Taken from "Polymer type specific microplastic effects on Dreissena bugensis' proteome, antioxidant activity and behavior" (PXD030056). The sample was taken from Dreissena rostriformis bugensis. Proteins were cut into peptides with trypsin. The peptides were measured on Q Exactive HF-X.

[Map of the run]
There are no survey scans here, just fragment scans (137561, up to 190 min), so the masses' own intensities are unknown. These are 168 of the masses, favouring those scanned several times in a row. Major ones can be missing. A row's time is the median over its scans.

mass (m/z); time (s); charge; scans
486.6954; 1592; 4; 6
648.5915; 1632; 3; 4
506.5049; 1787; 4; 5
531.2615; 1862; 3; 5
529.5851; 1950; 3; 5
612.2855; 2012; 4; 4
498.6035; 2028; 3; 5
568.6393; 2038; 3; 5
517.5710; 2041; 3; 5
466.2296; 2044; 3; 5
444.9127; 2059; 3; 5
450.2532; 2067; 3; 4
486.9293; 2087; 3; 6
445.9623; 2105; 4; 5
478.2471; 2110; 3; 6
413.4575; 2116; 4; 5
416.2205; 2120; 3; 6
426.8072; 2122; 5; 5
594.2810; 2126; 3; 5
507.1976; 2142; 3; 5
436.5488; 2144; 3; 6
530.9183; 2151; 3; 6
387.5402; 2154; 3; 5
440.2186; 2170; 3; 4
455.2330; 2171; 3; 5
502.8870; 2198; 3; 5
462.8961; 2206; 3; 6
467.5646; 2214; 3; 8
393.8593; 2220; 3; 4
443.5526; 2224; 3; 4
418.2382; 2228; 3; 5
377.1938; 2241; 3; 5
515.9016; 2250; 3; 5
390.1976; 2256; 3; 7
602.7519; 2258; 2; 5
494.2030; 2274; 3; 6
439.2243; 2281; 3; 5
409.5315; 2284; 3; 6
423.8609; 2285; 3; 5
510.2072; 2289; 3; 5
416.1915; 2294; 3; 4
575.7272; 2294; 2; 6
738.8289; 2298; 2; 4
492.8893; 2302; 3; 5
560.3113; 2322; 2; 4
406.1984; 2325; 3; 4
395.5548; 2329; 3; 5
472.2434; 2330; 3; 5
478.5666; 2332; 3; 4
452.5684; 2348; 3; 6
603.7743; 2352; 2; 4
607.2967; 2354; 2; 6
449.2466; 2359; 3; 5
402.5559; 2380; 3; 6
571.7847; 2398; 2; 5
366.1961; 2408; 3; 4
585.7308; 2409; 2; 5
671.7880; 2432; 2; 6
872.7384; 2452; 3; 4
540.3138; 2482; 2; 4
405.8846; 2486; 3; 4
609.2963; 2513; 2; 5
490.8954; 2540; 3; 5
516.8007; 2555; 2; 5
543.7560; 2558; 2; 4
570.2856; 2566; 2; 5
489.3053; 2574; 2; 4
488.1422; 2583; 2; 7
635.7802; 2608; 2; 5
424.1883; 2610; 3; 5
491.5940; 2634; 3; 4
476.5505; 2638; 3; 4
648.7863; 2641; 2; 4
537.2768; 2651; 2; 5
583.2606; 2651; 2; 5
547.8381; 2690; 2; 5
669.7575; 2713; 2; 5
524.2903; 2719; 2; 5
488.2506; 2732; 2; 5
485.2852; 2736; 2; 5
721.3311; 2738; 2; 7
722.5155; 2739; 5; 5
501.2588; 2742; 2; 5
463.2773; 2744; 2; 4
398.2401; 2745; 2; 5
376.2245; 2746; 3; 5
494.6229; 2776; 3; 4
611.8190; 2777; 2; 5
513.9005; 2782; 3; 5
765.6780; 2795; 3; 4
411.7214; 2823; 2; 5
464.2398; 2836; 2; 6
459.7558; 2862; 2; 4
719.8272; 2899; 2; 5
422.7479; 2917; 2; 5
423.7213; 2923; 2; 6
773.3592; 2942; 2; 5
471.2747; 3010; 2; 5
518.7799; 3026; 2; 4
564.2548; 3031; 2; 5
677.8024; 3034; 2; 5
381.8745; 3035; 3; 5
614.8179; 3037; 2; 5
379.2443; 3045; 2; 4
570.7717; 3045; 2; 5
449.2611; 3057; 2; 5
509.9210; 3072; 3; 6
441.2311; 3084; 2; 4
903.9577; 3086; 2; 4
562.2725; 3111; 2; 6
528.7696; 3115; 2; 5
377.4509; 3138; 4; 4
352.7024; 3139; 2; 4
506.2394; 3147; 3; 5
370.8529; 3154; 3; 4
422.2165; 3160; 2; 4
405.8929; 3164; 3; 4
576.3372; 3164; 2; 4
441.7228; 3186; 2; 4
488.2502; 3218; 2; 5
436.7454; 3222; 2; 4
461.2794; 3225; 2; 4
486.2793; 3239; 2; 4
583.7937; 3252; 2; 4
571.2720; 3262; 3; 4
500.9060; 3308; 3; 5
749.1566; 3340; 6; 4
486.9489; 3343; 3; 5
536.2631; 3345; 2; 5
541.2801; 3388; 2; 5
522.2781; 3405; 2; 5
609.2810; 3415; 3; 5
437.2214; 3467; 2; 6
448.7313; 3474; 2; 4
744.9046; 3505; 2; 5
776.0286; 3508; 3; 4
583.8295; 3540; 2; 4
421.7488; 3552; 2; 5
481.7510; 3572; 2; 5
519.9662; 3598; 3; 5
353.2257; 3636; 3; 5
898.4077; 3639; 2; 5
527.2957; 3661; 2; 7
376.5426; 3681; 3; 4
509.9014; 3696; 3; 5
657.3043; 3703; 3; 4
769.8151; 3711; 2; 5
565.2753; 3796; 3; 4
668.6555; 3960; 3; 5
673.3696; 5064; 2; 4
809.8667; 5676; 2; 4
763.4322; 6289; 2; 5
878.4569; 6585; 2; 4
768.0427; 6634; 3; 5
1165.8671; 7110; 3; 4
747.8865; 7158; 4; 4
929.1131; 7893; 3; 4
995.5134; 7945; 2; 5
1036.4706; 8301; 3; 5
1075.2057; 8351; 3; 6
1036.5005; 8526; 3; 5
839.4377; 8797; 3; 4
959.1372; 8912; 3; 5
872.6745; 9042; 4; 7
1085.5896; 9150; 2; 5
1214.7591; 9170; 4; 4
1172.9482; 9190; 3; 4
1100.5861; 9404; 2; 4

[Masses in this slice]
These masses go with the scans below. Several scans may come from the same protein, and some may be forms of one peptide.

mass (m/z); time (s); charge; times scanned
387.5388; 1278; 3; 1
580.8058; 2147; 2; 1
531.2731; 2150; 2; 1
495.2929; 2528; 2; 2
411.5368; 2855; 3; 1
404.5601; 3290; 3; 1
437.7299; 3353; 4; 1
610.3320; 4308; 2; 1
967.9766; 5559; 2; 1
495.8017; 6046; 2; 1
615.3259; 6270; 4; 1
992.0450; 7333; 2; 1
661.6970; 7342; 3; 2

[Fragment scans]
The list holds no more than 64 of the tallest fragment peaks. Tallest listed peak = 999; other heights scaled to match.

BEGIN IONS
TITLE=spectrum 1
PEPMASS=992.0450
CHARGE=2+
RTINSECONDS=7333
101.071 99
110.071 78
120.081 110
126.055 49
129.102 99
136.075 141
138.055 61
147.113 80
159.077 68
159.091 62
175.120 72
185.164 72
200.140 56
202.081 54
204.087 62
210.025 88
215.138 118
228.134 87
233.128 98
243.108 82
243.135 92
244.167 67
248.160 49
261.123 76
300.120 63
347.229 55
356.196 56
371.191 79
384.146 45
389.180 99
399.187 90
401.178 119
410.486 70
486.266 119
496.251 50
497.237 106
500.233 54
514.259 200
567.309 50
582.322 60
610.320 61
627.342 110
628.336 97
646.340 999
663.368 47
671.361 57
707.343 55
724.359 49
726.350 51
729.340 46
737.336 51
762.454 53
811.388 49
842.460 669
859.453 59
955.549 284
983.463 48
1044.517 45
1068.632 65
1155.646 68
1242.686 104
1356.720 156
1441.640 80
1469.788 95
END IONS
ID: SAQNLLNSSILPVPSDVTK (0.99)
Source protein: FAD dependent oxidoreductase domain-containing protein (DPMN_154643, A0A9D4FNW0, Dreissena polymorpha)
What each peak is: 101.07: imm(Q), 129.10: y1-H2O, 147.11: y1, 159.08: b2, 200.14: internal NL-CO, 202.08: internal NS, 228.13: internal NL, 243.11: internal QN, 248.16: y2, 300.12: internal PSD, 347.23: y3, 384.15: b4-NH3, 399.19: internal VPSD, 401.18: b4, 486.27: a5, 496.25: b5-H2O, 497.24: b5-NH3, 500.23: internal PSDVT, 514.26: b5, 610.32: b6-NH3, 627.34: b6, 628.34: y6-H2O, 646.34: y6, 724.36: b7-NH3, 811.39: b8-NH3, 842.46: y8, 955.55: y9, 1068.63: y10, 1155.65: y11, 1242.69: y12, 1356.72: y13

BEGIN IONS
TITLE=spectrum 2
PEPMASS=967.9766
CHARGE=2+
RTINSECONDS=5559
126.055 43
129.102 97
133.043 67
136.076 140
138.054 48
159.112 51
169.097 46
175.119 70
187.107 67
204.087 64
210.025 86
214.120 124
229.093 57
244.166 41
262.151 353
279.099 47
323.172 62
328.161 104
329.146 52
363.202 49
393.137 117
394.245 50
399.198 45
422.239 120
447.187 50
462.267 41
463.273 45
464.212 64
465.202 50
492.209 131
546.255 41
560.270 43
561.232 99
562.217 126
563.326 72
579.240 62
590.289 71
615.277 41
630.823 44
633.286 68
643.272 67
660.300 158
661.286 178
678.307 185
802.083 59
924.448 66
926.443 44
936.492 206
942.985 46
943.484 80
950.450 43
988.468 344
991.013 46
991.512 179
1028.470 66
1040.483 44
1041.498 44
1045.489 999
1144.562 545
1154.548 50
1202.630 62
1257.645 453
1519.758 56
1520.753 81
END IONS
ID: SVYDNVIVGPTAENVDSR (0.99)
Source protein: FAD dependent oxidoreductase domain-containing protein (DPMN_154643, A0A9D4FNW0, Dreissena polymorpha)
What each peak is: 136.08: imm(Y), 159.11: a2, 169.10: b2-H2O, 175.12: y1, 187.11: b2, 214.12: internal NV, 262.15: y2, 279.10: internal YD, 329.15: internal DNV, 447.19: b4-H2O, 465.20: b4, 492.21: internal VYDN, 561.23: b5-H2O, 562.22: b5-NH3, 579.24: b5, 590.29: y5, 660.30: b6-H2O, 661.29: b6-NH3, 678.31: b6, 988.47: y9, 1028.47: y10-NH3, 1045.49: y10, 1144.56: y11, 1257.65: y12

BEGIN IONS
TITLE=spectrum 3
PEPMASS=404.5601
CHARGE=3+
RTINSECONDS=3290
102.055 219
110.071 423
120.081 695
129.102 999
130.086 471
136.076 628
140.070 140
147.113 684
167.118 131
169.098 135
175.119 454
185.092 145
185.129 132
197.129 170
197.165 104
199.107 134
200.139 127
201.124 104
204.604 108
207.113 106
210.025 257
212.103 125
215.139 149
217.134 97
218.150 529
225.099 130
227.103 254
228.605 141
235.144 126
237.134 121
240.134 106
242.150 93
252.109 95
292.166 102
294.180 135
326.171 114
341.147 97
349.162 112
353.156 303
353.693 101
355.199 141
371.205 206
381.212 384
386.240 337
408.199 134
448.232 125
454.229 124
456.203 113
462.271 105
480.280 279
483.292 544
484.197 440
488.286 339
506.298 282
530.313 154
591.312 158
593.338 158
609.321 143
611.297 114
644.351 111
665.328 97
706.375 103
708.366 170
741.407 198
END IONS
ID: no confident match

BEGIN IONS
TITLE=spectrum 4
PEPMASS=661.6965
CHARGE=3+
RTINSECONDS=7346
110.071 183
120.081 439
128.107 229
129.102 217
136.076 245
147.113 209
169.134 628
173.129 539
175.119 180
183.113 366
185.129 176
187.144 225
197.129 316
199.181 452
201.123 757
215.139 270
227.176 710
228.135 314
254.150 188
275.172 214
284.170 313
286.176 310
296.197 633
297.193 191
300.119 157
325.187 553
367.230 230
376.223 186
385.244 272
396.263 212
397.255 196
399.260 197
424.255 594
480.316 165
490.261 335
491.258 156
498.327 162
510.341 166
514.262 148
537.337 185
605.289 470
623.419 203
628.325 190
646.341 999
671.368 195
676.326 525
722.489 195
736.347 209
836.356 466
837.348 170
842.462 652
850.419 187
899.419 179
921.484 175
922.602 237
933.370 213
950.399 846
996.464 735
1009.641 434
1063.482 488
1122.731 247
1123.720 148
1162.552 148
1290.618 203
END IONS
Same neutral mass as scan 1, at another charge and at about the same time. Shared peaks include that scan's b5, y1, y6 and y8.
ID: SAQNLLNSSILPVPSDVTK (0.60)
Source protein: FAD dependent oxidoreductase domain-containing protein (DPMN_154643, A0A9D4FNW0, Dreissena polymorpha), if the peptide is right
What each peak is: 129.10: y1-H2O, 147.11: y1, 514.26: b5, 628.33: y6-H2O, 646.34: y6, 842.46: y8
Likely also present: VTLSSLVLLIHK, 2+, precursor 661.92. Ions: 201.12: b2, 284.17: y2, 397.26: y3, 510.34: y4, 722.49: y6, 922.60: y8, 1009.64: y9, 1122.73: y10

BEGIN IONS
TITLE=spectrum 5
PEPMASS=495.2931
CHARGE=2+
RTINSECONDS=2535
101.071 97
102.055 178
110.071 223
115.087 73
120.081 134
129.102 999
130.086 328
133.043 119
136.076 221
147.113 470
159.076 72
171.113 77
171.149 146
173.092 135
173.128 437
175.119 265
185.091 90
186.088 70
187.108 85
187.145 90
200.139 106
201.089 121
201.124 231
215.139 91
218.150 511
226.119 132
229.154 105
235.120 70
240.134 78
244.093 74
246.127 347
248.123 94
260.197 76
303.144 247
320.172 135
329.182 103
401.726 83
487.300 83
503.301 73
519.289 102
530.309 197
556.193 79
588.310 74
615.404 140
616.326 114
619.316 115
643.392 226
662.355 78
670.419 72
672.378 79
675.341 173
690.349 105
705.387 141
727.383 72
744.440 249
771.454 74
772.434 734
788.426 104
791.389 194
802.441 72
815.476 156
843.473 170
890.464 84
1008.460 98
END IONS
ID: YRPLIEAK (0.85)
Source protein: ATP synthase subunit d, mitochondrial (DPMN_025155, A0A9D4LQS5, Dreissena polymorpha)
What each peak is: 102.06: imm(E), 129.10: y1-H2O, 130.09: y1-NH3, 136.08: imm(Y), 147.11: y1, 200.14: y2-H2O, 201.12: y2-NH3, 218.15: y2, 303.14: b2-NH3, 320.17: b2, 329.18: y3-H2O, 530.31: b4, 643.39: b5, 670.42: y6, 744.44: a6, 772.43: b6, 815.48: a7, 843.47: b7

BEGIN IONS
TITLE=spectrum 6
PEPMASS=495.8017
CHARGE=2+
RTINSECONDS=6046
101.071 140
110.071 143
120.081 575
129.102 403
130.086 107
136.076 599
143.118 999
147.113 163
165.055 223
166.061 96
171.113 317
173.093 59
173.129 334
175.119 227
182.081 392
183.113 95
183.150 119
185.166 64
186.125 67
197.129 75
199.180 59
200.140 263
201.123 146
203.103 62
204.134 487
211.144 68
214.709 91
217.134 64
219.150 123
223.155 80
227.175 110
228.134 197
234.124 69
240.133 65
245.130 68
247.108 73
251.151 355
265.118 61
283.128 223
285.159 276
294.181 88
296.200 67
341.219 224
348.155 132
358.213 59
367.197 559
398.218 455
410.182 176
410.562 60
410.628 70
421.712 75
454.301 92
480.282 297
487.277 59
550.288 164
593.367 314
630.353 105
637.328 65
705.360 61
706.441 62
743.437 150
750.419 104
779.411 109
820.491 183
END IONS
ID: [Acetyl]-KVQLLGYK (0.80)
Source protein: Uncharacterized protein (DPMN_059865, A0A9D4C467, Dreissena polymorpha), if the peptide is right
What each peak is: 101.07: imm(Q), 129.10: y1-H2O, 130.09: y1-NH3, 136.08: imm(Y), 143.12: a1, 147.11: y1, 171.11: b1, 341.22: b6^2, 367.20: y3, 454.30: internal VQLL, 480.28: y4, 593.37: y5, 820.49: y7

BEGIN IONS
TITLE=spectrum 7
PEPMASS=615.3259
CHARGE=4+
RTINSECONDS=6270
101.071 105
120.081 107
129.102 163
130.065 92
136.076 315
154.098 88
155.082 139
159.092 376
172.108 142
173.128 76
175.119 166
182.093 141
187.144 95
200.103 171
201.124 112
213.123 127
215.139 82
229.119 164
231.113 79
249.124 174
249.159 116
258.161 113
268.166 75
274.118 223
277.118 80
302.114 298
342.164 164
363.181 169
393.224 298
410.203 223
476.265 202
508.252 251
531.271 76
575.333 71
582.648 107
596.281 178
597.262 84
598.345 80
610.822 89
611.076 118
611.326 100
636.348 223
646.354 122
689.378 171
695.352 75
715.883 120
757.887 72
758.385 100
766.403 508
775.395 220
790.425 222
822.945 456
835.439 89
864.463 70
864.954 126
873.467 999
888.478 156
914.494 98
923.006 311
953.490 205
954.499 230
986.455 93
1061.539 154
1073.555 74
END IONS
ID: QAIN[Deamidated]WVALENRVPEAQKDAFR as its M+2 isotope (0.65); alternatively QAINWVALENRVPEAQKDAFR as its M+3 isotope (0.25)
Deamidation and a 13C precursor both add about 1 Da.
Source protein: ATP synthase subunit d, mitochondrial (DPMN_025155, A0A9D4LQS5, Dreissena polymorpha)
What each peak is for the leading candidate: 101.07: a1, 120.08: imm(F), 159.09: imm(W), 172.11: a2, 175.12: y1, 182.09: b2-H2O, 200.10: b2, 393.22: y3, 410.20: b4-H2O, 508.25: y4, 531.27: y9^2, 596.28: b5-H2O, 597.26: b5-NH3, 636.35: y5, 695.35: b6-H2O, 715.88: y12^2, 835.44: y7, 1061.54: y9

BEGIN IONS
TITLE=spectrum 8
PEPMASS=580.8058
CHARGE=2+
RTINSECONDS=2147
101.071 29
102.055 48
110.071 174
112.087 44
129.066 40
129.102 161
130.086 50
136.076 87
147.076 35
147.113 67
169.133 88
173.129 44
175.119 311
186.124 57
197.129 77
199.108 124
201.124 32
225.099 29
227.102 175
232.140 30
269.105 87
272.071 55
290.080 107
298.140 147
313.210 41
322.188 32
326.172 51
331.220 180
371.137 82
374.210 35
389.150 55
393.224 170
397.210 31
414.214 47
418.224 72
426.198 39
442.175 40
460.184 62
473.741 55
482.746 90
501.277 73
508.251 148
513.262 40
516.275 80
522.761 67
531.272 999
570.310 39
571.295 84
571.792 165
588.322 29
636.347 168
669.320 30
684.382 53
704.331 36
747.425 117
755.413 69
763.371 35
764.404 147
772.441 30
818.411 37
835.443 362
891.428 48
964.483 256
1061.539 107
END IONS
ID: VPEAQKDAFR (0.99)
Source protein: ATP synthase subunit d, mitochondrial (DPMN_025155, A0A9D4LQS5, Dreissena polymorpha)
What each peak is: 101.07: imm(Q), 102.06: imm(E), 112.09: imm(R-NH3), 169.13: a2, 175.12: y1, 197.13: b2, 199.11: internal PE-CO, 227.10: internal PE, 298.14: internal PEA, 322.19: y2, 326.17: b3, 393.22: y3, 397.21: b4, 418.22: y7^2, 426.20: internal PEAQ, 473.74: y8-H2O^2, 482.75: y8^2, 508.25: y4, 522.76: y9-NH3^2, 531.27: y9^2, 636.35: y5, 669.32: internal PEAQKD, 764.40: y6, 818.41: y7-NH3, 835.44: y7, 964.48: y8, 1061.54: y9
Likely also present: EC[Carbamidomethyl]VAIAADRR, 2+, precursor 580.79. Ions: 290.08: b2, 331.22: y2, 389.15: b3, 460.18: b4, 588.32: y5, 772.44: y7

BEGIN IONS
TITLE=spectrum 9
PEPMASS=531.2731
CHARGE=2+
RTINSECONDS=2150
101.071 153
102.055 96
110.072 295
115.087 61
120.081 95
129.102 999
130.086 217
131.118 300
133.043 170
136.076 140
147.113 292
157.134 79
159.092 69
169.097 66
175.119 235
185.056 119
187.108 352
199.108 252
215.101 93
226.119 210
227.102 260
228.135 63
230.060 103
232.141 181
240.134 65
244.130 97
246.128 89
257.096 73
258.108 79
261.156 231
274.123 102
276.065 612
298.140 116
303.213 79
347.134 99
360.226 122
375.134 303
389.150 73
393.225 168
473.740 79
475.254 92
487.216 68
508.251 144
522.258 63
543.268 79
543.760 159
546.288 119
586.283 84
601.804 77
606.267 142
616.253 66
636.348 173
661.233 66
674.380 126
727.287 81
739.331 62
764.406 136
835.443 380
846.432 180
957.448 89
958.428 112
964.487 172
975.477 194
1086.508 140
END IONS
Compared with scan 8, this peptide measures about 99.07 Da lighter. Recurring here: that scan's y1, y3, y4, y5, y6, y7 and y8. Shifted by that mass: that scan's b3 to 227.10 (b2 here), b4 to 298.14 (b3 here).
ID: PEAQKDAFR (0.99)
Source protein: ATP synthase subunit d, mitochondrial (DPMN_025155, A0A9D4LQS5, Dreissena polymorpha)
What each peak is: 101.07: imm(Q), 102.06: imm(E), 120.08: imm(F), 175.12: y1, 199.11: a2, 227.10: b2, 298.14: b3, 393.23: y3, 473.74: y8-H2O^2, 508.25: y4, 636.35: y5, 764.41: y6, 835.44: y7, 964.49: y8

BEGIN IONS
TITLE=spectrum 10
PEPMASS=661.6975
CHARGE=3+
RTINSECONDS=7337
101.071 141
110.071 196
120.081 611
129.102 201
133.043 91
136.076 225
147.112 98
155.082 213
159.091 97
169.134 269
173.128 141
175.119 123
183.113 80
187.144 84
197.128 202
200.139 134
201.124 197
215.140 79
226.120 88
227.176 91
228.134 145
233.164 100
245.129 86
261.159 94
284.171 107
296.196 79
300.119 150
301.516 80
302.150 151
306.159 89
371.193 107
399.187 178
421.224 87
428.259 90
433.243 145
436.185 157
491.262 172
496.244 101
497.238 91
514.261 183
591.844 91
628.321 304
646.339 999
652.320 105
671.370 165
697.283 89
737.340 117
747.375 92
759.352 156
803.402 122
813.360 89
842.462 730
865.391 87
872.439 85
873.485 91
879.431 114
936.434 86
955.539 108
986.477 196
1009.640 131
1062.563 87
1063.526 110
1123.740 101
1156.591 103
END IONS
Same neutral mass as scan 1, at another charge and at about the same time. Recurring here: scan 1's b5, y1, y6, y8 and y9.
ID: SAQNLLNSSILPVPSDVTK (0.90)
Source protein: FAD dependent oxidoreductase domain-containing protein (DPMN_154643, A0A9D4FNW0, Dreissena polymorpha)
What each peak is: 101.07: imm(Q), 129.10: y1-H2O, 147.11: y1, 300.12: internal PSD, 399.19: internal VPSD, 497.24: b5-NH3, 514.26: b5, 646.34: y6, 842.46: y8, 955.54: y9

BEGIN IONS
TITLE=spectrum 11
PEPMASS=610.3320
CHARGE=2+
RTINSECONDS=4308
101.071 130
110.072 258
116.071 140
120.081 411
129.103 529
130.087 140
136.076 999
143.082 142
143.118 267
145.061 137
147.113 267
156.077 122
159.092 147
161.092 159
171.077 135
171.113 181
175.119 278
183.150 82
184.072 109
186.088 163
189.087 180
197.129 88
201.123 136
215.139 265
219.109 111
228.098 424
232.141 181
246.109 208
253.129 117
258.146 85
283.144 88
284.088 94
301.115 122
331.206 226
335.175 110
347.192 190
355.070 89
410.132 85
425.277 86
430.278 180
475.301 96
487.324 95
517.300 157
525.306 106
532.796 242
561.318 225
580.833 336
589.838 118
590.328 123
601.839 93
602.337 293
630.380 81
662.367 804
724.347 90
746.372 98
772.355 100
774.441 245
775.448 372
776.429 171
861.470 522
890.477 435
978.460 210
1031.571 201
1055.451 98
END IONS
ID: STGLSGSLGIAEK (0.99)
Source protein: FAD dependent oxidoreductase domain-containing protein (DPMN_154643, A0A9D4FNW0, Dreissena polymorpha)
What each peak is: 129.10: y1-H2O, 130.09: y1-NH3, 147.11: y1, 161.09: a2, 171.08: b2-H2O, 189.09: b2, 228.10: b3-H2O, 246.11: b3, 258.15: y2-H2O, 347.19: y3, 517.30: y5, 630.38: y6, 774.44: y8, 861.47: y9, 1031.57: y11

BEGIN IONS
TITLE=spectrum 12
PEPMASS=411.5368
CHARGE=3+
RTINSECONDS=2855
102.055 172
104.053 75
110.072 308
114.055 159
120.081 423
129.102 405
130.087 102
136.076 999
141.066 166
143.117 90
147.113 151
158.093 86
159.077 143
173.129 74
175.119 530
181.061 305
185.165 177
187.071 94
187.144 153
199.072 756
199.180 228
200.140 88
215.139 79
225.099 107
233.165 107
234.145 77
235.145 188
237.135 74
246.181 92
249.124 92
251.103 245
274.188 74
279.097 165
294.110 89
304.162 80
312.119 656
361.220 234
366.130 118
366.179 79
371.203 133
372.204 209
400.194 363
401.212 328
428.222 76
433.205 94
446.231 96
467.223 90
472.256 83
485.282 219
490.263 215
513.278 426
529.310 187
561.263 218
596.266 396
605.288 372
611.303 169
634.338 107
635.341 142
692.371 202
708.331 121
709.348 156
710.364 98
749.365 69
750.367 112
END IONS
ID: VYDYYKPER (0.99)
Source protein: NTR domain-containing protein (DPMN_187031, A0A9D4DN93, Dreissena polymorpha)
What each peak is: 102.06: imm(E), 136.08: imm(Y), 158.09: y1-NH3, 175.12: y1, 235.15: a2, 304.16: y2, 401.21: y3, 428.22: y6^2, 529.31: y4, 692.37: y5
Likely also present: NREILDESVR, 3+, precursor 410.89. Ions: 274.19: y2, 361.22: y3, 400.19: b3, 490.26: y4, 513.28: b4, 605.29: y5

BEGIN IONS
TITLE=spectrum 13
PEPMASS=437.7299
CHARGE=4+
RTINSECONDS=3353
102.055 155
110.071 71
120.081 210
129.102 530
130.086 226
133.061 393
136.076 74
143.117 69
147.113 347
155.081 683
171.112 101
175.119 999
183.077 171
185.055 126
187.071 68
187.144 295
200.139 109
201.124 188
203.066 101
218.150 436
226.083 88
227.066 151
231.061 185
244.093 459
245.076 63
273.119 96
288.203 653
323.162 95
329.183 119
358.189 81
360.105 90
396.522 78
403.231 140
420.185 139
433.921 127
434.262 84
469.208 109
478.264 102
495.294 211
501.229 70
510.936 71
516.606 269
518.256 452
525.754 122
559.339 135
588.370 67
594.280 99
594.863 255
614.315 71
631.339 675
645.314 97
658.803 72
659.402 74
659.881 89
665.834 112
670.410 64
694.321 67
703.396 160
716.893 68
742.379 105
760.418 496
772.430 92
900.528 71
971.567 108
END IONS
Relative to scan 5, this peptide measures about 758.32 Da heavier. Shared peaks include scan 5's y1, y2 and y6.
ID: EADDEAKYRPLIEAK (0.90)
Source protein: ATP synthase subunit d, mitochondrial (DPMN_025155, A0A9D4LQS5, Dreissena polymorpha)
What each peak is: 102.06: a1, 129.10: y1-H2O, 130.09: y1-NH3, 136.08: imm(Y), 147.11: y1, 183.08: b2-H2O, 200.14: y2-H2O, 201.12: y2-NH3, 218.15: y2, 329.18: y3-H2O, 360.11: internal DDE, 478.26: y12^3, 495.29: y8^2, 516.61: y13^3, 559.34: y9^2, 594.86: y10^2, 670.41: y6, 716.89: y12^2, 971.57: y8-H2O
Likely also present: LGDSQLIK, 2+, precursor 437.26. Ions: 171.11: b2, 501.23: b5, 588.37: y5, 614.32: b6, 703.40: y6, 760.42: y7

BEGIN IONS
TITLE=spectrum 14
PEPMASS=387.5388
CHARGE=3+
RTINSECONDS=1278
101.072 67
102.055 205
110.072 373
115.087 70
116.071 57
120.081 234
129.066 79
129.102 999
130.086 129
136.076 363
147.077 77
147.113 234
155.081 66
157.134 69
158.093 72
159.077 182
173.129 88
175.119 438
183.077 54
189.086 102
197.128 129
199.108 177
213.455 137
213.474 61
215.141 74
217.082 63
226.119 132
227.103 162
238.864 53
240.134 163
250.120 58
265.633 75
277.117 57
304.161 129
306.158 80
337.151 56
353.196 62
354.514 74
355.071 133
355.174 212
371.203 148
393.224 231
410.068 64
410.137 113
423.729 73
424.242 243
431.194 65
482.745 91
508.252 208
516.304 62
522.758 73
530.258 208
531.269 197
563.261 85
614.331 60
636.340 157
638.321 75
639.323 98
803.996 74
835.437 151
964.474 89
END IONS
The same neutral mass as scan 8, at another charge, but 14 min earlier. Recurring here: that scan's y1, y3, y4, y5, y7, y8, y8^2 and y9^2.
ID: VPEAQKDAFR (0.99)
Source protein: ATP synthase subunit d, mitochondrial (DPMN_025155, A0A9D4LQS5, Dreissena polymorpha)
What each peak is: 101.07: imm(Q), 102.06: imm(E), 120.08: imm(F), 158.09: y1-NH3, 175.12: y1, 197.13: b2, 354.51: y9^3, 393.22: y3, 482.75: y8^2, 508.25: y4, 522.76: y9-NH3^2, 531.27: y9^2, 636.34: y5, 835.44: y7, 964.47: y8

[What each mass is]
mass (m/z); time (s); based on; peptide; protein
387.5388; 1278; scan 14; VPEAQKDAFR; ATP synthase subunit d, mitochondrial (A0A9D4LQS5)
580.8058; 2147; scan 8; VPEAQKDAFR; ATP synthase subunit d, mitochondrial (A0A9D4LQS5)
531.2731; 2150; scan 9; PEAQKDAFR; ATP synthase subunit d, mitochondrial (A0A9D4LQS5)
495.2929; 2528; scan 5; YRPLIEAK; ATP synthase subunit d, mitochondrial (A0A9D4LQS5)
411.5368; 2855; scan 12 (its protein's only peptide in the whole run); VYDYYKPER; NTR domain-containing protein (A0A9D4DN93) (rests on one peptide)
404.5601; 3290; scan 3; unknown; -
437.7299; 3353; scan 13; EADDEAKYRPLIEAK; ATP synthase subunit d, mitochondrial (A0A9D4LQS5)
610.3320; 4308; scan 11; STGLSGSLGIAEK; FAD dependent oxidoreductase domain-containing protein (A0A9D4FNW0)
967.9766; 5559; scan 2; SVYDNVIVGPTAENVDSR; FAD dependent oxidoreductase domain-containing protein (A0A9D4FNW0)
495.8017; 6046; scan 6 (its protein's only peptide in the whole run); [Acetyl]-KVQLLGYK (uncertain); Uncharacterized protein (A0A9D4C467), if the peptide is right (rests on one peptide)
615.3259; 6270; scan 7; QAIN[Deamidated]WVALENRVPEAQKDAFR as its M+2 isotope (uncertain); ATP synthase subunit d, mitochondrial (A0A9D4LQS5)
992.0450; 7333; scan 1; SAQNLLNSSILPVPSDVTK; FAD dependent oxidoreductase domain-containing protein (A0A9D4FNW0)
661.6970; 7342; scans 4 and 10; SAQNLLNSSILPVPSDVTK; FAD dependent oxidoreductase domain-containing protein (A0A9D4FNW0)

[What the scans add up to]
- Scans 1, 2, 10 and 11: 3 peptides of FAD dependent oxidoreductase domain-containing protein (DPMN_154643, A0A9D4FNW0, Dreissena polymorpha). These scans cover residues 233-251, 258-275 and 338-350 of its 411 residues. Scan 4 may belong here too.
- Scans 5, 7, 8, 9, 13 and 14: 5 peptides of ATP synthase subunit d, mitochondrial (DPMN_025155, A0A9D4LQS5, Dreissena polymorpha). These scans cover residues 9-29 and 190-204 of its 224 residues.